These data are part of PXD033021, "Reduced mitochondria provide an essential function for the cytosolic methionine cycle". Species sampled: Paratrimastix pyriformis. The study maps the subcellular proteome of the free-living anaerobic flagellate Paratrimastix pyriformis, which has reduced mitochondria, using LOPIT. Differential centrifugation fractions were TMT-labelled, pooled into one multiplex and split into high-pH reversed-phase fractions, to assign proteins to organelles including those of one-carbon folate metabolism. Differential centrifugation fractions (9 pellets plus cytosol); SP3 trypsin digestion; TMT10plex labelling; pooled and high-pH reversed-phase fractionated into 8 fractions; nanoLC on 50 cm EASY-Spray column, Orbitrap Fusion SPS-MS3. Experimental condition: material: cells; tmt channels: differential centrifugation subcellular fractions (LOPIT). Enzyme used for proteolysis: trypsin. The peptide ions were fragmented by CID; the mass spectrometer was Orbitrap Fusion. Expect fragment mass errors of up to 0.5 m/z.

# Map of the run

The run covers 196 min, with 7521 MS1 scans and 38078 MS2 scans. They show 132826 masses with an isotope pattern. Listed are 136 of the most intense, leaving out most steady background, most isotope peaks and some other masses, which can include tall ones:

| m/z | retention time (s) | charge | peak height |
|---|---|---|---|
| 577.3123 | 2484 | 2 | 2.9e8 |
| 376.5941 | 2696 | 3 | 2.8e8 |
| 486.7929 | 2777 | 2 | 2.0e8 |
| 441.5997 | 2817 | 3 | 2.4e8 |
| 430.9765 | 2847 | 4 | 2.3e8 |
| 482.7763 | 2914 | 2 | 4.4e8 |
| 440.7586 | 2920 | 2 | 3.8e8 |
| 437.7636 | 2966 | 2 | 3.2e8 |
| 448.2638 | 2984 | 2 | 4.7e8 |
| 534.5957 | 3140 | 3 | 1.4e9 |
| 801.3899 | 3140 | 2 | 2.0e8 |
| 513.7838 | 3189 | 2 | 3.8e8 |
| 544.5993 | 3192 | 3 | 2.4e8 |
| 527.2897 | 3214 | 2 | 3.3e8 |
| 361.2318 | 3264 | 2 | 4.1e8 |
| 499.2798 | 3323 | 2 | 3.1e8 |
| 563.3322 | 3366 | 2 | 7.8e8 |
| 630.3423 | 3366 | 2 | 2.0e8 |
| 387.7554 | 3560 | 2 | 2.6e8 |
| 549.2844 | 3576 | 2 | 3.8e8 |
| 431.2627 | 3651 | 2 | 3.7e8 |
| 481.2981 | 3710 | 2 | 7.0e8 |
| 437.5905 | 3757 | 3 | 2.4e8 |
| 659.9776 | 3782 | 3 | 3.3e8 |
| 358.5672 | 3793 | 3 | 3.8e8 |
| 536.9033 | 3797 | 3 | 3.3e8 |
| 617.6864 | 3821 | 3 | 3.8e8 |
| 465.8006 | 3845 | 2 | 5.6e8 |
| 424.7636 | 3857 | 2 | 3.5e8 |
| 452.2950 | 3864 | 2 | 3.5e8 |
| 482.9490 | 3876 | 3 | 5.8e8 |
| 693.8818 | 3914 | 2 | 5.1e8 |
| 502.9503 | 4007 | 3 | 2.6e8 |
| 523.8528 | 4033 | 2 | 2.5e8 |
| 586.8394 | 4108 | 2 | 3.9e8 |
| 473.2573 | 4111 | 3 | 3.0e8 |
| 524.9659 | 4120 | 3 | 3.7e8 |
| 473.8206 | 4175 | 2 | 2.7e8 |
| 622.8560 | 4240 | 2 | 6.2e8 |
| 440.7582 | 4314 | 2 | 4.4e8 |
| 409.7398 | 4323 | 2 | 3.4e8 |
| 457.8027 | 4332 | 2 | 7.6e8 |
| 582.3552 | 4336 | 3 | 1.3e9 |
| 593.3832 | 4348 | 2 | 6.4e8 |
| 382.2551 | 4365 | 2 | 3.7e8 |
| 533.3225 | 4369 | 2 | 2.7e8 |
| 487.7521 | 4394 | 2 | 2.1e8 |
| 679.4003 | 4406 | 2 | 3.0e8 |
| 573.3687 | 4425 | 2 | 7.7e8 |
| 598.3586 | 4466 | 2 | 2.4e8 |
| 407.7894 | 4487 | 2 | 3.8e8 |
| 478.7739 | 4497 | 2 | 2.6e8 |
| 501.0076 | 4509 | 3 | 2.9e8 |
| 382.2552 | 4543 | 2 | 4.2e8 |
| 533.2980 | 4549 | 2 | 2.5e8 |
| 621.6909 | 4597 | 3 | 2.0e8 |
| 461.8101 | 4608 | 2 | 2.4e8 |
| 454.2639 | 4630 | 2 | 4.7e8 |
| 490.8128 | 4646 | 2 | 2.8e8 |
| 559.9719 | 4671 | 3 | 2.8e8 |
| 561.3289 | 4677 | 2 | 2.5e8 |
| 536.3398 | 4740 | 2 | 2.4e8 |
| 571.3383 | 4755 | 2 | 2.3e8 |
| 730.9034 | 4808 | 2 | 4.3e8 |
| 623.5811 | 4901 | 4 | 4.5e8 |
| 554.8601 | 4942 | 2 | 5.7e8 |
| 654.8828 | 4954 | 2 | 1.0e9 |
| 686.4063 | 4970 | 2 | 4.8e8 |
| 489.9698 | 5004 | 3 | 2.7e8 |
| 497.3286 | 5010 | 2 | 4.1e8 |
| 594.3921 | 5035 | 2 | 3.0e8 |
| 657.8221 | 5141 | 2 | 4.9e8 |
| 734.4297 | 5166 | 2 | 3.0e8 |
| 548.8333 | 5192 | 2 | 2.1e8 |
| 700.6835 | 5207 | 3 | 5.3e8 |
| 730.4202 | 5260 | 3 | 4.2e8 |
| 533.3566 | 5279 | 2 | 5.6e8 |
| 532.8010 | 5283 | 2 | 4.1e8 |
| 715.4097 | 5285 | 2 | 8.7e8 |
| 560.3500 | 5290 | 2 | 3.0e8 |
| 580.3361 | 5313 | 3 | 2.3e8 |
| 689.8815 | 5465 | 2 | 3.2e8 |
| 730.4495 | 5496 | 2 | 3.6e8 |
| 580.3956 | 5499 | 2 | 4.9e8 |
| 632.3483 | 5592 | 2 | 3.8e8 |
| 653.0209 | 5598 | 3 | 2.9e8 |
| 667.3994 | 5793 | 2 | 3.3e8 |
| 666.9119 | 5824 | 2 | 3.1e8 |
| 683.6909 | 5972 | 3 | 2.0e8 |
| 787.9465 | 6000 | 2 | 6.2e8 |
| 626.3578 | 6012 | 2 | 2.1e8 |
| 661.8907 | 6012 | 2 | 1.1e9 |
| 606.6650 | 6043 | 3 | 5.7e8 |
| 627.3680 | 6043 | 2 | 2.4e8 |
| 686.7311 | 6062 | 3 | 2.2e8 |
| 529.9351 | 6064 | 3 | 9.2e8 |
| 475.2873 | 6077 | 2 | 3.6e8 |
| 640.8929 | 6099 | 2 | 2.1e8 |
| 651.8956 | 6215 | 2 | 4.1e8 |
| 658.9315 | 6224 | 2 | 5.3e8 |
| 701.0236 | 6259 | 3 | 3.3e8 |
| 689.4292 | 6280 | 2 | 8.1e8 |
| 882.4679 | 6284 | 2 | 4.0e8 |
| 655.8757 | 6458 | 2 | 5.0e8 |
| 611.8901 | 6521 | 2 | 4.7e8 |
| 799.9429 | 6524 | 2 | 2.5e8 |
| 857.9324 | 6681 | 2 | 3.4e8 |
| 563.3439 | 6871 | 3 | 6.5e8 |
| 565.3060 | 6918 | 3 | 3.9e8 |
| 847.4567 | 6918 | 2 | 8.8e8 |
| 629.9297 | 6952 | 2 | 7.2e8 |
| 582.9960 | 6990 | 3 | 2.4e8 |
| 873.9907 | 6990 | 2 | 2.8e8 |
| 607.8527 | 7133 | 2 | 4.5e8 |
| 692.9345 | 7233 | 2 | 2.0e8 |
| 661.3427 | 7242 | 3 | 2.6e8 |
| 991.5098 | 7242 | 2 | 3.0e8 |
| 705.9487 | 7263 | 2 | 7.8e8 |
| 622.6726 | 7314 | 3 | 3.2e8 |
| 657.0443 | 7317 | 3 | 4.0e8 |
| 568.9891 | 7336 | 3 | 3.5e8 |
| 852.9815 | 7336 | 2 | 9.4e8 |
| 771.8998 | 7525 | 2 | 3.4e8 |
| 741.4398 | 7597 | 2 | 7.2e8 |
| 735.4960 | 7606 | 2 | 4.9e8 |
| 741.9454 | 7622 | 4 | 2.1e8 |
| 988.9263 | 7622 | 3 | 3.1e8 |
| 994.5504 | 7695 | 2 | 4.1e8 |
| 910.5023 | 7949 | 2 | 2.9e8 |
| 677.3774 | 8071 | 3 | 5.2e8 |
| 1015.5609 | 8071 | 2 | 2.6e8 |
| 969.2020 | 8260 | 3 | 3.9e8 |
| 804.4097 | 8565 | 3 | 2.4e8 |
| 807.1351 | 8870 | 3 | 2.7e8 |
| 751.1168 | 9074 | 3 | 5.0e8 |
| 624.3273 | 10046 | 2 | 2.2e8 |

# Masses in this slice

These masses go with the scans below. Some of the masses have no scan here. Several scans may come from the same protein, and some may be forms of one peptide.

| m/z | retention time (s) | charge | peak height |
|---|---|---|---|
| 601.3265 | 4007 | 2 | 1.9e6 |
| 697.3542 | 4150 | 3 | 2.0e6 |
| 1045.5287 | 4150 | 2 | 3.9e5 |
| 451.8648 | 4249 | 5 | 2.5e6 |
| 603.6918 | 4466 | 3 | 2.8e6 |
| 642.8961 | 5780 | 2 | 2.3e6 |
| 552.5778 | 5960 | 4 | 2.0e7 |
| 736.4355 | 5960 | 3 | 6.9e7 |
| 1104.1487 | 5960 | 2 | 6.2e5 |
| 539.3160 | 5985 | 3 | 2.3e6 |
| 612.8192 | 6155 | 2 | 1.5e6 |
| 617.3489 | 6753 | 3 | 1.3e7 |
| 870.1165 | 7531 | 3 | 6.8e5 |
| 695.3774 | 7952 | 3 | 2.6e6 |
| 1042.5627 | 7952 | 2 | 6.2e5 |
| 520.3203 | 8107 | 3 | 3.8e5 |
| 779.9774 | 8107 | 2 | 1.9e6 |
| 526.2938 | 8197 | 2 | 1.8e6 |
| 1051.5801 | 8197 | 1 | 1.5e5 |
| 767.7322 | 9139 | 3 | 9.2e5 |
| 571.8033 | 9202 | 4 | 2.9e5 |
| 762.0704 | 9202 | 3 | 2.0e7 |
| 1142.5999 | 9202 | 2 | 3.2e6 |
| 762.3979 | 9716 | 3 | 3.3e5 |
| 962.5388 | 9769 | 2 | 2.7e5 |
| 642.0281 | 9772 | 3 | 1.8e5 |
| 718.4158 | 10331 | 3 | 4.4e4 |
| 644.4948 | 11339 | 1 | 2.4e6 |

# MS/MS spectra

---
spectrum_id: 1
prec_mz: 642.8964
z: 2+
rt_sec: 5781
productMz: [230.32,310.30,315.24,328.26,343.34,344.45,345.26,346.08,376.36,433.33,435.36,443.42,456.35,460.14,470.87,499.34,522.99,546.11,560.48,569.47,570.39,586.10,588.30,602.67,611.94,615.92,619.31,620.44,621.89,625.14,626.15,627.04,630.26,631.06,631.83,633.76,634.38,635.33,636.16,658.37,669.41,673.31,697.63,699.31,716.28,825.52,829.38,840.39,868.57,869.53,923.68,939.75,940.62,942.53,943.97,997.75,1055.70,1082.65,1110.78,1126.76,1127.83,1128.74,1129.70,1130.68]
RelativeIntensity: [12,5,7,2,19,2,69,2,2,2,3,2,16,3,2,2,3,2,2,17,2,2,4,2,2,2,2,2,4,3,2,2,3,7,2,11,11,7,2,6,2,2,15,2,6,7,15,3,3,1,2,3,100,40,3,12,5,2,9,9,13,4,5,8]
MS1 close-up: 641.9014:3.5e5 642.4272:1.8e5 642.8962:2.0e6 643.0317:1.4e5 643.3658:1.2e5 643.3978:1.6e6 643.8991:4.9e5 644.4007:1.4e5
Putative IDs:
1. [+229.1629]-LLLQQDGIR - 99%
Peak identities: a1 at 315.24; b1 at 343.34; y3 at 345.26; b2 at 456.35; b3 at 569.47; y5 at 588.30; prec-H2O++ at 633.76; b4 at 697.63; y6-NH3 at 699.31; y6 at 716.28; b5 at 825.52; y7 at 829.38; b6 at 940.62; y8 at 942.53; b7 at 997.75; b8 at 1110.78

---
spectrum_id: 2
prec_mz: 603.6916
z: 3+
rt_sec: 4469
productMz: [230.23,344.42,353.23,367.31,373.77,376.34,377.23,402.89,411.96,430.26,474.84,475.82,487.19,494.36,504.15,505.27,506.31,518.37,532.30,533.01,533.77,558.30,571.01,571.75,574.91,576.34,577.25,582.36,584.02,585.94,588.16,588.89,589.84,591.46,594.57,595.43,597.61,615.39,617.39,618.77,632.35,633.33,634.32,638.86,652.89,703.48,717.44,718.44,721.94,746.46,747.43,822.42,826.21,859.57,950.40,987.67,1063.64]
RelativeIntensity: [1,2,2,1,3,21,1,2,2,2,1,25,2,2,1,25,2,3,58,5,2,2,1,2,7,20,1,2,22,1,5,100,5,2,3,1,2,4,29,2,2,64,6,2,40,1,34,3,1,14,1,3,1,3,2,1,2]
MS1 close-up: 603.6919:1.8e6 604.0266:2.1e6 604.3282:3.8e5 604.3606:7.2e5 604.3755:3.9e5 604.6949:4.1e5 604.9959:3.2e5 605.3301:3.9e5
Putative IDs:
1. [+229.1629]-HPASTVQILGAEK[+229.1629] - 99%
Peak identities: y5++ at 373.77; y1 at 376.34; y1 M+1 at 377.23; b6-H2O++ at 402.89; b6++ at 411.96; y6++ at 430.26; b7++ at 475.82; y2 at 505.27; y2 M+1 at 506.31; b8++ at 532.30; y3 at 576.34; y3 M+1 at 577.25; b9++ at 588.89; y9++ at 594.57; y4-H2O at 615.39; b10++ at 617.39; y4 at 633.33; y4 M+1 at 634.32; b11++ at 652.89; b12++ at 717.44; y5 at 746.46; y5 M+1 at 747.43; b6 at 822.42; y6 at 859.57; b8 at 1063.64

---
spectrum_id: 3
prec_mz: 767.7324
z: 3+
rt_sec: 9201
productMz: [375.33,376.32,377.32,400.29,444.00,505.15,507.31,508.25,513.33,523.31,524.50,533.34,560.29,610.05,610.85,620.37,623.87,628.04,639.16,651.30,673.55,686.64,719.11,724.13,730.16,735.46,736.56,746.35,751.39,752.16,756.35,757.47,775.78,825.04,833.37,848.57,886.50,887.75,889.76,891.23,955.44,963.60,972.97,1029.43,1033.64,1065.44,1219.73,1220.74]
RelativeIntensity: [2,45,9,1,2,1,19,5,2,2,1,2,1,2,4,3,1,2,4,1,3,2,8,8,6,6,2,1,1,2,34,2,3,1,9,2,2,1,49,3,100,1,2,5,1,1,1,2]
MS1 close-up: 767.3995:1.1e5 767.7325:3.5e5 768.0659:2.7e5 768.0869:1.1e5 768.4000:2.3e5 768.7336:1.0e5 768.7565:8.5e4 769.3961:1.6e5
Putative IDs:
1. [+229.1629]-LGIN[+0.9840]C[+57.0215]VFDAGC[+57.0215]LDLM[+15.9949]K[+229.1629] - 55%
2. [+229.1629]-LGINC[+57.0215]VFDAGC[+57.0215]LDLM[+15.9949]K[+229.1629] as its M+1 isotope - 10%
The 1 Da shift has two readings: isotope or deamidation.
Peak identities, taking the likeliest candidate: y1 at 376.32; y1 M+1 at 377.32; y2 at 523.31; b9++ at 610.85; b12++ at 775.78; b13++ at 833.37; b14++ at 889.76

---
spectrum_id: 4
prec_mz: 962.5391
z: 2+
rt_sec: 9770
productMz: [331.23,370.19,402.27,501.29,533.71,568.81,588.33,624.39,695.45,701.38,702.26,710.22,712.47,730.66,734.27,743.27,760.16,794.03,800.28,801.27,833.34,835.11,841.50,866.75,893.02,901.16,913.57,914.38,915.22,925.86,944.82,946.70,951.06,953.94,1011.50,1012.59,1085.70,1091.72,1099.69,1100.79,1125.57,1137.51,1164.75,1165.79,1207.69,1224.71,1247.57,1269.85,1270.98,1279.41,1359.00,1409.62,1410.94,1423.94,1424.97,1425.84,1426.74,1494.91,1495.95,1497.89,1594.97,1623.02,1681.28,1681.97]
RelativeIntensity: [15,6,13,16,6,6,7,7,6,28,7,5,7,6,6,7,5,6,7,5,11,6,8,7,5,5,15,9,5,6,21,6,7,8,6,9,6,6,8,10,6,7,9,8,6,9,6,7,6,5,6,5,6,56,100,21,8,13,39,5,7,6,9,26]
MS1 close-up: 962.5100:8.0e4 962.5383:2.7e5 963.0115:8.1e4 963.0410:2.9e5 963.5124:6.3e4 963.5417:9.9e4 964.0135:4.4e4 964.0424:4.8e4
Putative IDs:
1. MQAVAPNLSVLVGELVGAR - 99%
Peak identities: b3 at 331.23; y4 at 402.27; b5 at 501.29; b7-NH3 at 695.45; y7 at 701.38; y7 M+1 at 702.26; y17++ at 833.34; y9 at 913.57; y9 M+1 at 914.38; b10 at 1011.50; y10 at 1012.59; y11 at 1099.69; y14 at 1423.94; y15 at 1494.91

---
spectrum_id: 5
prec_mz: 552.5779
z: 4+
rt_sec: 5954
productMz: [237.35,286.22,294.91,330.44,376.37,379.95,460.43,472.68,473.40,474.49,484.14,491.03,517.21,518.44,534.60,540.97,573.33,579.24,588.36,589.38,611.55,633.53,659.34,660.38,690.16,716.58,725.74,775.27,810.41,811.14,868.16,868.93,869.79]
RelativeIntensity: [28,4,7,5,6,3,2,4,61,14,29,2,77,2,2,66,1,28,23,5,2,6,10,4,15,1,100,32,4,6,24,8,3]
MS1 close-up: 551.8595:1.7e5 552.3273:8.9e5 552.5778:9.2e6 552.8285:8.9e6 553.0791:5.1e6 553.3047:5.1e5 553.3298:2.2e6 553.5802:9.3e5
Putative IDs:
1. [+229.1629]-K[+229.1629]YELTGDLAVADPK[+229.1629] - 99%
Peak identities: y2++ at 237.35; y4++ at 330.44; y1 at 376.37; y5++ at 379.95; y2 at 473.40; y2 M+1 at 474.49; y3 at 588.36; y3 M+1 at 589.38; b7++ at 633.53; y4 at 659.34; y4 M+1 at 660.38; b8++ at 690.16; b9++ at 725.74; b10++ at 775.27; b11++ at 810.41; b12++ at 868.16

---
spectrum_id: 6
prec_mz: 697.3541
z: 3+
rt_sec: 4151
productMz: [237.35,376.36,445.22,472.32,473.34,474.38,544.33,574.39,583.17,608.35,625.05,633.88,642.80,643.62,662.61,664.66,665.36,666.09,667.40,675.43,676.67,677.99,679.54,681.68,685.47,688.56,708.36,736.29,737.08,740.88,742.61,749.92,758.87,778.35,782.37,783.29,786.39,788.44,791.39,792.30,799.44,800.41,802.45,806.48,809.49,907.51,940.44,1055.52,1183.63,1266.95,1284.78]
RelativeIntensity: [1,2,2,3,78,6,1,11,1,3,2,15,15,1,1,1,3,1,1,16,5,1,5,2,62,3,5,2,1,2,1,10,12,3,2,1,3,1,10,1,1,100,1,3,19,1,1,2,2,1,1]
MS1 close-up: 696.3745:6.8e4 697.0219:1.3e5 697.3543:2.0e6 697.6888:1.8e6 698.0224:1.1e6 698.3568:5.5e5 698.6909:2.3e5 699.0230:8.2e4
Putative IDs:
1. [+229.1629]-GASYSSGTDQTMTTPK[+229.1629] - 99%
Peak identities: y1 at 376.36; y2 at 473.34; y2 M+1 at 474.38; y3 at 574.39; b4 at 608.35; b11-H2O++ at 633.88; b11++ at 642.80; y4 at 675.43; b12++ at 708.36; b13-H2O++ at 749.92; b13++ at 758.87; b6 at 782.37; b6 M+1 at 783.29; b14-H2O++ at 800.41; y5 at 806.48; b14++ at 809.49; b8 at 940.44; b9 at 1055.52

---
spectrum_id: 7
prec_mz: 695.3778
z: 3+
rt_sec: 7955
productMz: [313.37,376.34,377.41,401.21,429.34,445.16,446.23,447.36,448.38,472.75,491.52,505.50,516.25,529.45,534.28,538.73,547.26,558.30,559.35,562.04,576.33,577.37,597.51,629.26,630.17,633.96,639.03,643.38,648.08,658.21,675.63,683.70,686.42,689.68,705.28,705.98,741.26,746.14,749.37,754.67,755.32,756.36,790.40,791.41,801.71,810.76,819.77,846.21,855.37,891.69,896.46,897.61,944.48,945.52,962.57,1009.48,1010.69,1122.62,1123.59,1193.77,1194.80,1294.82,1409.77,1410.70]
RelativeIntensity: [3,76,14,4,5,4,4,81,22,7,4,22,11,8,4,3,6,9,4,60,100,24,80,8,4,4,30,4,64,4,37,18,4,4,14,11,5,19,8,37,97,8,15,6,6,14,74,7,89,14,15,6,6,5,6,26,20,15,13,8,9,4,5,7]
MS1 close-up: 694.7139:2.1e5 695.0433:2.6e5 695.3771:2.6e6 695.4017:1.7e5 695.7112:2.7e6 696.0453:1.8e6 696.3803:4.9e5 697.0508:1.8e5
Putative IDs:
1. [+229.1629]-TTDFSDILATDVEAK[+229.1629] - 99%
Peak identities: y1 at 376.34; y1 M+1 at 377.41; y2-H2O at 429.34; y2 at 447.36; y2 M+1 at 448.38; b7++ at 505.50; b3 at 547.26; y3-H2O at 558.30; b8++ at 562.04; y3 at 576.33; y3 M+1 at 577.37; b9++ at 597.51; b10-H2O++ at 639.03; y10-H2O++ at 643.38; b10++ at 648.08; y4 at 675.63; prec-H2O+++ at 689.68; b11++ at 705.28; b12-H2O++ at 746.14; b12++ at 755.32; y5 at 790.40; y5 M+1 at 791.41; b13-H2O++ at 810.76; b13++ at 819.77; b14++ at 855.37; y6 at 891.69; b6 at 896.46; b6 M+1 at 897.61; y7 at 962.57; b7 at 1009.48; b8 at 1122.62; b8 M+1 at 1123.59; b9 at 1193.77; b10 at 1294.82; b11 at 1409.77

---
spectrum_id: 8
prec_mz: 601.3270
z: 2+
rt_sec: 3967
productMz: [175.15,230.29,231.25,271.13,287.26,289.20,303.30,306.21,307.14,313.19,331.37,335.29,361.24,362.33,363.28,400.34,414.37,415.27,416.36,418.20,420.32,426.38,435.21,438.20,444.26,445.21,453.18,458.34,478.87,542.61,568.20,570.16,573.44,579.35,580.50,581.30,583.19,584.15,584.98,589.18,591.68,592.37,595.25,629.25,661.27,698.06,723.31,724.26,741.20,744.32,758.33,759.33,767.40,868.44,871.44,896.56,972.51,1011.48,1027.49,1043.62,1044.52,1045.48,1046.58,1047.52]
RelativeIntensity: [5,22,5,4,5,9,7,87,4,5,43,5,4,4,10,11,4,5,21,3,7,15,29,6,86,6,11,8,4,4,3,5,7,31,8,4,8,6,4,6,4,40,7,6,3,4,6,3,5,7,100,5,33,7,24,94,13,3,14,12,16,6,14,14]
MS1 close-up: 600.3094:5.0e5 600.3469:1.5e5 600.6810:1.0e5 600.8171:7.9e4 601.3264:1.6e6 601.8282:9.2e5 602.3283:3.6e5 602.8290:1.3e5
Putative IDs:
1. [+229.1629]-TIPPEEMR - 99%
Peak identities: y1 at 175.15; y2-NH3 at 289.20; a1 at 303.30; y2 at 306.21; y5++ or b1 at 331.37; a2 at 416.36; y3-NH3 at 418.20; b2-H2O at 426.38; y3 at 435.21; b2 at 444.26; b2 M+1 at 445.21; prec-H2O++ at 592.37; y5 at 661.27; y6 at 758.33; y6 M+1 at 759.33; b5 at 767.40; y7 at 871.44; b6 at 896.56; b7 at 1027.49

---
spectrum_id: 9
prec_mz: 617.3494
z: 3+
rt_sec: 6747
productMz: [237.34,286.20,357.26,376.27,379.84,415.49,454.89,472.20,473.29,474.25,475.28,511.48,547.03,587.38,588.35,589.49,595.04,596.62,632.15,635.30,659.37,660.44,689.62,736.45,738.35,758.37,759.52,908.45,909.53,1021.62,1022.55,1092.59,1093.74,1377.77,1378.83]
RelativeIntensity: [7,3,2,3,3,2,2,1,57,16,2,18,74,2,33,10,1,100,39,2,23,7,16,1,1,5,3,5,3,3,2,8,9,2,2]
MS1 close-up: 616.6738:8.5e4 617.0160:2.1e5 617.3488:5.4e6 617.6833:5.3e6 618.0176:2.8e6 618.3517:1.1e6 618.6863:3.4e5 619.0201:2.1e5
Relative to scan 5, the neutral mass is about 357.26 Da lighter. Shared peaks include that scan's y1, y2, y2++, y3, y4 and y5++. Moved by the same mass, divided by the ion's charge: scan 5's b8++ to 511.48 (b7++ here), b9++ to 547.03 (b8++ here), b10++ to 596.62 (b9++ here), b11++ to 632.15 (b10++ here), b12++ to 689.62 (b11++ here).
Putative IDs:
1. [+229.1629]-YELTGDLAVADPK[+229.1629] - 99%
Peak identities: y2++ at 237.34; y1 at 376.27; y5++ at 379.84; y2 at 473.29; y2 M+1 at 474.25; b7++ at 511.48; b8++ at 547.03; y3 at 588.35; y3 M+1 at 589.49; b9++ at 596.62; b10++ at 632.15; b3 at 635.30; y4 at 659.37; y4 M+1 at 660.44; b11++ at 689.62; b4 at 736.45; y5 at 758.37; y5 M+1 at 759.52; b6 at 908.45; b6 M+1 at 909.53; b7 at 1021.62; b7 M+1 at 1022.55; b8 at 1092.59; b11 at 1377.77

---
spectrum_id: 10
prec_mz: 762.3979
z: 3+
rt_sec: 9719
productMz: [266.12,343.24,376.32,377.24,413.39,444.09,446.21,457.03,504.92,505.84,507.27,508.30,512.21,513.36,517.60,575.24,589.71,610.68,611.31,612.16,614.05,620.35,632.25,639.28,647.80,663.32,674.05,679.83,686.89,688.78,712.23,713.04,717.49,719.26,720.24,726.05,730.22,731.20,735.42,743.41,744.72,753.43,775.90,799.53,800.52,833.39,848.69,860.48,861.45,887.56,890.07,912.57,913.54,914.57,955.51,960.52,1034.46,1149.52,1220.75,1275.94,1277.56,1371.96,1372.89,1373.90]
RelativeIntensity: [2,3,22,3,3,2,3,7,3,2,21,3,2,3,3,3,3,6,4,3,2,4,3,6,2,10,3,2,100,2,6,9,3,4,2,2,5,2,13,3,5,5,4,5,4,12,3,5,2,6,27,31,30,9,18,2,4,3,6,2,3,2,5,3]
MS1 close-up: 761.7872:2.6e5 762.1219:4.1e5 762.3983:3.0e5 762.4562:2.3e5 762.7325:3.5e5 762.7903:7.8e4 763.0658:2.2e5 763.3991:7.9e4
Putative IDs:
1. [+229.1629]-LGIN[+0.9840]C[+57.0215]VFDAGC[+57.0215]LDLMK[+229.1629] - 95%
Peak identities: b1 at 343.24; y1 at 376.32; y1 M+1 at 377.24; y2 at 507.27; y2 M+1 at 508.30; b3 at 513.36; y3 at 620.35; y4-H2O at 717.49; y4 at 735.42; b12++ at 775.90; b13++ at 833.39; y5 at 848.69; b6 at 887.56; b14++ at 890.07; b15++ at 955.51; b7 at 1034.46; b8 at 1149.52; b9 at 1220.75; b10 at 1277.56

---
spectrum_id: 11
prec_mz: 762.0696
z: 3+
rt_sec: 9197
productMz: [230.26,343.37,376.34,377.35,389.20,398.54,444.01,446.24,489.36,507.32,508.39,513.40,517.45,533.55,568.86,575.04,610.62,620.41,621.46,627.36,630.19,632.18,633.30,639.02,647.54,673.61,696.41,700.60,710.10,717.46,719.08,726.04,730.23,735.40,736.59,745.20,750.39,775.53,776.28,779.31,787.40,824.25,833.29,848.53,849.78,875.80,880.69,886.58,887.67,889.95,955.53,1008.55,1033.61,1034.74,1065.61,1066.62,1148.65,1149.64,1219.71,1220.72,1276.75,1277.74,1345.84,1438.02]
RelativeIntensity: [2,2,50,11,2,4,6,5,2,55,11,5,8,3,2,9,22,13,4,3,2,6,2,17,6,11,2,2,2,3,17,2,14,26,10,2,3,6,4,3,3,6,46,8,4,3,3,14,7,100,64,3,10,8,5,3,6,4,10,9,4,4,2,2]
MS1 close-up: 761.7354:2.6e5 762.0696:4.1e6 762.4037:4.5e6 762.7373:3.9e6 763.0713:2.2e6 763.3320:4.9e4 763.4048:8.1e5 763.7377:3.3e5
Compared with scan 10, this peptide measures about 0.98 Da lighter. Shared peaks include scan 10's b3, b12++, b13++, y1, y2, y3, y4 and y5.
Putative IDs:
1. [+229.1629]-LGINC[+57.0215]VFDAGC[+57.0215]LDLMK[+229.1629] - 99%
Peak identities: b1 at 343.37; y1 at 376.34; y1 M+1 at 377.35; y2-H2O at 489.36; y2 at 507.32; y2 M+1 at 508.39; b3 at 513.40; y7++ at 533.55; b8++ at 575.04; b9++ at 610.62; y3 at 620.41; y3 M+1 at 621.46; b4 at 627.36; b10++ at 639.02; y4-H2O at 717.46; b11++ at 719.08; y4 at 735.40; y4 M+1 at 736.59; b12++ at 775.53; b5 at 787.40; b13++ at 833.29; y5 at 848.53; b6 or y13++ at 886.58; y6 at 1008.55; b7 at 1033.61; b7 M+1 at 1034.74; y7 at 1065.61; y7 M+1 at 1066.62; b8 at 1148.65; b8 M+1 at 1149.64; b9 at 1219.71; b9 M+1 at 1220.72; b10 at 1276.75; b10 M+1 at 1277.74

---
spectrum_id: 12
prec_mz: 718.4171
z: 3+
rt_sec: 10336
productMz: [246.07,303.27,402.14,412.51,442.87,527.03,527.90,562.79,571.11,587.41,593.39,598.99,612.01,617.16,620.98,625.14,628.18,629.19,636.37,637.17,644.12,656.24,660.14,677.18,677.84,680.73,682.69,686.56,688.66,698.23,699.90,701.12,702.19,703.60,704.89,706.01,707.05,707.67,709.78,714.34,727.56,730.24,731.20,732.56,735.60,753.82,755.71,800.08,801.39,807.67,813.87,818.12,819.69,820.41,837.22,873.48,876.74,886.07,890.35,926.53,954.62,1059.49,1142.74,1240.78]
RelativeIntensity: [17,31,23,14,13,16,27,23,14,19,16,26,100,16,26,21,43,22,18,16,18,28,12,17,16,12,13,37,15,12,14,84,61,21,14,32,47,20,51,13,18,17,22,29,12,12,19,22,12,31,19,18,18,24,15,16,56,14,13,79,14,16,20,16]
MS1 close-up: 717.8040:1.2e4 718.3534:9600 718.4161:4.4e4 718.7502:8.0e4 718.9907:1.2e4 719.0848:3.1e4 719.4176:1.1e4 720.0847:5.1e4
Against scan 4, the neutral mass is about 229.17 Da heavier. Shared peaks include scan 4's y4 and y7. Shifted by that mass: that scan's b5 to 730.24.
Putative IDs:
1. [+229.1629]-MQAVAPNLSVLVGELVGAR - 90%
Peak identities: y2 at 246.07; y3 at 303.27; y4 at 402.14; b9++ at 571.11; b10-H2O++ at 612.01; b10++ at 620.98; y6 at 644.12; b11++ at 677.18; y7 at 701.12; b5 at 730.24; b14++ at 819.69; b15++ at 876.74; b16++ at 926.53; b17++ at 954.62

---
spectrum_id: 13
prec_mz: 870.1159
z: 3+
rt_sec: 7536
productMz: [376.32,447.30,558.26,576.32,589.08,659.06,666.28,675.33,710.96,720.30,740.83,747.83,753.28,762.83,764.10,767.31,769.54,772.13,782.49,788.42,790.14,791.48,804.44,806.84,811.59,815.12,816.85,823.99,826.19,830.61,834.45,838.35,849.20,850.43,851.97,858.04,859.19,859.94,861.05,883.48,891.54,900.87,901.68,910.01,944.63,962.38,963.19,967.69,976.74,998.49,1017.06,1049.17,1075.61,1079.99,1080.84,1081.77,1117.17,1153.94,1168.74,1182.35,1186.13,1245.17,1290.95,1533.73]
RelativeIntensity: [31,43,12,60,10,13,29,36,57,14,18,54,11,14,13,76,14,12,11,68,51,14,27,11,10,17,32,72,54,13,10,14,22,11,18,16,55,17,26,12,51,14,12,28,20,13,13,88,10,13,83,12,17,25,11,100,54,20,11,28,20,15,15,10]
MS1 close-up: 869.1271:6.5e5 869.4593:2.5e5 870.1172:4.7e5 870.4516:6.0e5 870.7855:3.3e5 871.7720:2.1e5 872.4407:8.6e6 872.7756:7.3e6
Against scan 7, the neutral mass is about 524.21 Da heavier. Recurring here: scan 7's y1, y2, y3, y4, y5, y6 and y7. Moved by the same mass, divided by the ion's charge: scan 7's b7 to 1533.73 (b11 here), b7++ to 767.31 (b11++ here), b8++ to 823.99 (b12++ here), b9++ to 859.19 (b13++ here), b10++ to 910.01 (b14++ here).
Putative IDs:
1. [+229.1629]-HNC[+57.0215]LTTDFSDILATDVEAK[+229.1629] - 99%
Peak identities: y1 at 376.32; y2 at 447.30; y3-H2O at 558.26; y3 at 576.32; y4 at 675.33; b10++ at 710.96; b11++ at 767.31; y12++ at 769.54; y5 at 790.14; b12-H2O++ at 815.12; b12++ at 823.99; b5-NH3 at 838.35; b13++ at 859.19; y6 at 891.54; b14++ at 910.01; y7 at 962.38; b15++ at 967.69; b16++ at 1017.06; y8 at 1075.61; b17++ at 1081.77; b18++ at 1117.17; b11 at 1533.73

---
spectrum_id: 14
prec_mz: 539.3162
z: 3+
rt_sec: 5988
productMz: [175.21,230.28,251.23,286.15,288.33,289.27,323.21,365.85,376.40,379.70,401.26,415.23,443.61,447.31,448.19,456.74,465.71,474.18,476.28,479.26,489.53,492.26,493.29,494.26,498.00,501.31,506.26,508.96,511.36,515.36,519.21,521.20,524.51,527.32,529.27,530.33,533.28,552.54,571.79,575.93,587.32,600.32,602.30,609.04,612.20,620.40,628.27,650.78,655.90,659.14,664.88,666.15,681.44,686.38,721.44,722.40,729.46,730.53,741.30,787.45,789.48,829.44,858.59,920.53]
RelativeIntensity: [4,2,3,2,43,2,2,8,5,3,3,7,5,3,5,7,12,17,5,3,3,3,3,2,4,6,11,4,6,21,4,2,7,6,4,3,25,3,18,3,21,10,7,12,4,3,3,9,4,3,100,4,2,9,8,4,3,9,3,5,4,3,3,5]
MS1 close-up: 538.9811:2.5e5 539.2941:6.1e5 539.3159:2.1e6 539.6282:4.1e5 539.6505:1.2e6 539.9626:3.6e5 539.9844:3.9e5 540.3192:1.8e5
Putative IDs:
1. [+229.1629]-RDGSIATVLGELR - 99%
Peak identities: y1 at 175.21; y2 at 288.33; b6++ at 415.23; b7++ at 465.71; y4 at 474.18; b2 at 501.31; b8-H2O++ at 506.26; b8++ at 515.36; prec-H2O+++ at 533.28; b9++ at 571.79; y5 at 587.32; b10++ at 600.32; b4-NH3 at 628.27; b11++ at 664.88; y6 at 686.38; b12++ at 721.44; y7 at 787.45; b6 at 829.44; y8 at 858.59

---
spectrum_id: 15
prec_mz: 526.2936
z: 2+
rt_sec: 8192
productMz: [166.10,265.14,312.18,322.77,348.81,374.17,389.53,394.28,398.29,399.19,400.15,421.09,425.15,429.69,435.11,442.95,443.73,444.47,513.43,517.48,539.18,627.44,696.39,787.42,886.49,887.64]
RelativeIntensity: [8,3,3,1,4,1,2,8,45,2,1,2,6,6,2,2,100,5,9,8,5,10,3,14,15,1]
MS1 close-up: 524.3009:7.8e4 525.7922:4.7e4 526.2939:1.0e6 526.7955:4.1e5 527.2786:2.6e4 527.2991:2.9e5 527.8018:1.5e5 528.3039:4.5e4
Against scan 11, this peptide measures about 1232.61 Da lighter. Recurring here: scan 11's b3, b4 and b5.
Putative IDs:
1. [+229.1629]-LGINC[+57.0215]VF - 99%
Peak identities: y1 at 166.10; y2 at 265.14; y3 at 425.15; b3 at 513.43; prec-H2O++ at 517.48; y4 at 539.18; b4 at 627.44; b5 at 787.42; b6 at 886.49; b6 M+1 at 887.64

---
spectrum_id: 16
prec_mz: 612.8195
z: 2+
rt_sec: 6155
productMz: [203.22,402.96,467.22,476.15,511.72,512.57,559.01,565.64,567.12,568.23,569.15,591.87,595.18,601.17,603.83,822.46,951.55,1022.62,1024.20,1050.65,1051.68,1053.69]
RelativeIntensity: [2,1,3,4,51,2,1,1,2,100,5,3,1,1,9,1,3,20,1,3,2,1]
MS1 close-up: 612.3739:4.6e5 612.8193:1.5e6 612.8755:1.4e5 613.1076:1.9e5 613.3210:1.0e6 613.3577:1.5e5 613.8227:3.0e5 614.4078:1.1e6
Putative IDs:
1. [+229.1629]-FENTTEALA - 80%
Peak identities: y2 at 203.22; prec-H2O++ at 603.83; b5 at 822.46; b6 at 951.55; b7 at 1022.62

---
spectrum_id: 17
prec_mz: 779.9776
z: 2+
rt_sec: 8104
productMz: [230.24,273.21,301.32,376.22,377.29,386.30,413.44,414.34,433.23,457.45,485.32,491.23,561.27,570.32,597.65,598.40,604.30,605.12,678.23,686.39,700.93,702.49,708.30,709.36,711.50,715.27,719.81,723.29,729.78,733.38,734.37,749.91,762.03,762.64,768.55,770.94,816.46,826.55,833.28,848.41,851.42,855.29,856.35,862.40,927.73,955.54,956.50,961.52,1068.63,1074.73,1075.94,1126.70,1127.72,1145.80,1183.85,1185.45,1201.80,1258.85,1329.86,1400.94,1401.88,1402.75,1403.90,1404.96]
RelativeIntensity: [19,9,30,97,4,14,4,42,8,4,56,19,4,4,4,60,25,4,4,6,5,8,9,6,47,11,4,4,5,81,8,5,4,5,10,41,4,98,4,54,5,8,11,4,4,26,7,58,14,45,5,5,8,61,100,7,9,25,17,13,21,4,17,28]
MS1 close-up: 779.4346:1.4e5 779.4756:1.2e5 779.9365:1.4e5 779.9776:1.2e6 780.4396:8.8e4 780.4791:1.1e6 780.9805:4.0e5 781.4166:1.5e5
Putative IDs:
1. [+229.1629]-AIALLDELDK[+229.1629] - 99%
Peak identities: a1 at 273.21; b1 at 301.32; y1 at 376.22; y1 M+1 at 377.29; a2 at 386.30; b2 at 414.34; a3 at 457.45; b3 at 485.32; y2 at 491.23; a4 at 570.32; b4 at 598.40; y3 at 604.30; y3 M+1 at 605.12; b5 at 711.50; y4 at 733.38; y4 M+1 at 734.37; prec-H2O++ at 770.94; b6 at 826.55; y5 at 848.41; b7 at 955.54; b7 M+1 at 956.50; y6 at 961.52; b8 at 1068.63; y7 at 1074.73; y8-H2O at 1127.72; y8 at 1145.80; b9 at 1183.85; y9 at 1258.85

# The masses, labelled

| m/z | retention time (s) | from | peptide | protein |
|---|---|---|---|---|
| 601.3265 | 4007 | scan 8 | [+229.1629]-TIPPEEMR | Nucleolar protein 58 (A0ABQ8URK7) |
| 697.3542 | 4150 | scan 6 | [+229.1629]-GASYSSGTDQTMTTPK[+229.1629] | Nucleolar protein 58 (A0ABQ8URK7) |
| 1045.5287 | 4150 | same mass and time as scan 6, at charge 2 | [+229.1629]-GASYSSGTDQTMTTPK[+229.1629] | Nucleolar protein 58 (A0ABQ8URK7) |
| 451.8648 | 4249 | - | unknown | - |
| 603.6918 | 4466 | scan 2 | [+229.1629]-HPASTVQILGAEK[+229.1629] | Nucleolar protein 58 (A0ABQ8URK7) |
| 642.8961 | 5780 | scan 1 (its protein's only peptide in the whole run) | [+229.1629]-LLLQQDGIR | Uncharacterized protein (A0ABQ8UU40) (rests on one peptide) |
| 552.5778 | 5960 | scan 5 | [+229.1629]-K[+229.1629]YELTGDLAVADPK[+229.1629] | Nucleolar protein 58 (A0ABQ8URK7) |
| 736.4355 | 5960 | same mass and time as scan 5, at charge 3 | [+229.1629]-K[+229.1629]YELTGDLAVADPK[+229.1629] | Nucleolar protein 58 (A0ABQ8URK7) |
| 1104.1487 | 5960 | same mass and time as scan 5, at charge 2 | [+229.1629]-K[+229.1629]YELTGDLAVADPK[+229.1629] | Nucleolar protein 58 (A0ABQ8URK7) |
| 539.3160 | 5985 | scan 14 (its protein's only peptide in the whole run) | [+229.1629]-RDGSIATVLGELR | Ubiquitin-conjugating enzyme (A0ABQ8UAI9) (rests on one peptide) |
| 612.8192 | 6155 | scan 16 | [+229.1629]-FENTTEALA (uncertain) | Nucleolar protein 58 (A0ABQ8URK7), if the peptide is right |
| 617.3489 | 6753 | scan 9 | [+229.1629]-YELTGDLAVADPK[+229.1629] | Nucleolar protein 58 (A0ABQ8URK7) |
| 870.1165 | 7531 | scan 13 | [+229.1629]-HNC[+57.0215]LTTDFSDILATDVEAK[+229.1629] | Nucleolar protein 58 (A0ABQ8URK7) |
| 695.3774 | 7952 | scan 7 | [+229.1629]-TTDFSDILATDVEAK[+229.1629] | Nucleolar protein 58 (A0ABQ8URK7) |
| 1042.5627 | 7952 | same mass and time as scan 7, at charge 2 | [+229.1629]-TTDFSDILATDVEAK[+229.1629] | Nucleolar protein 58 (A0ABQ8URK7) |
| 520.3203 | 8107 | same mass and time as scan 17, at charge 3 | [+229.1629]-AIALLDELDK[+229.1629] | Nucleolar protein 58 (A0ABQ8URK7) |
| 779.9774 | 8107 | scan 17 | [+229.1629]-AIALLDELDK[+229.1629] | Nucleolar protein 58 (A0ABQ8URK7) |
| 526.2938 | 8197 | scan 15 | [+229.1629]-LGINC[+57.0215]VF | Nucleolar protein 58 (A0ABQ8URK7) |
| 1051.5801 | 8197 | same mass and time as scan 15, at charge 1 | [+229.1629]-LGINC[+57.0215]VF | Nucleolar protein 58 (A0ABQ8URK7) |
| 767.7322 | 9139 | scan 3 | [+229.1629]-LGIN[+0.9840]C[+57.0215]VFDAGC[+57.0215]LDLM[+15.9949]K[+229.1629] (uncertain) | Nucleolar protein 58 (A0ABQ8URK7), if the peptide is right |
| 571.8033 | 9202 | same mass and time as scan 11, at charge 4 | [+229.1629]-LGINC[+57.0215]VFDAGC[+57.0215]LDLMK[+229.1629] | Nucleolar protein 58 (A0ABQ8URK7) |
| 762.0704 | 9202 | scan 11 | [+229.1629]-LGINC[+57.0215]VFDAGC[+57.0215]LDLMK[+229.1629] | Nucleolar protein 58 (A0ABQ8URK7) |
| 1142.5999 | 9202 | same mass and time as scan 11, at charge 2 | [+229.1629]-LGINC[+57.0215]VFDAGC[+57.0215]LDLMK[+229.1629] | Nucleolar protein 58 (A0ABQ8URK7) |
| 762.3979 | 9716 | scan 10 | [+229.1629]-LGIN[+0.9840]C[+57.0215]VFDAGC[+57.0215]LDLMK[+229.1629] | Nucleolar protein 58 (A0ABQ8URK7) |
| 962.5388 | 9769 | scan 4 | MQAVAPNLSVLVGELVGAR | Nucleolar protein 58 (A0ABQ8URK7) |
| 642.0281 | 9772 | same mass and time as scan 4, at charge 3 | MQAVAPNLSVLVGELVGAR | Nucleolar protein 58 (A0ABQ8URK7) |
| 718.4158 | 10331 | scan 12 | [+229.1629]-MQAVAPNLSVLVGELVGAR | Nucleolar protein 58 (A0ABQ8URK7) |
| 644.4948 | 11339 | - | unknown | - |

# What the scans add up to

- Scans 2, 4, 5, 6, 7, 8, 9, 10, 11, 12, 13, 15 and 17: 11 peptides of Nucleolar protein 58 (PAPYR_4660, A0ABQ8URK7). These scans cover residues 77-90, 99-114, 123-130, 159-168, 209-227, 273-291, 305-317 and 416-431 of its 445 residues. Scans 3 and 16 may belong here too.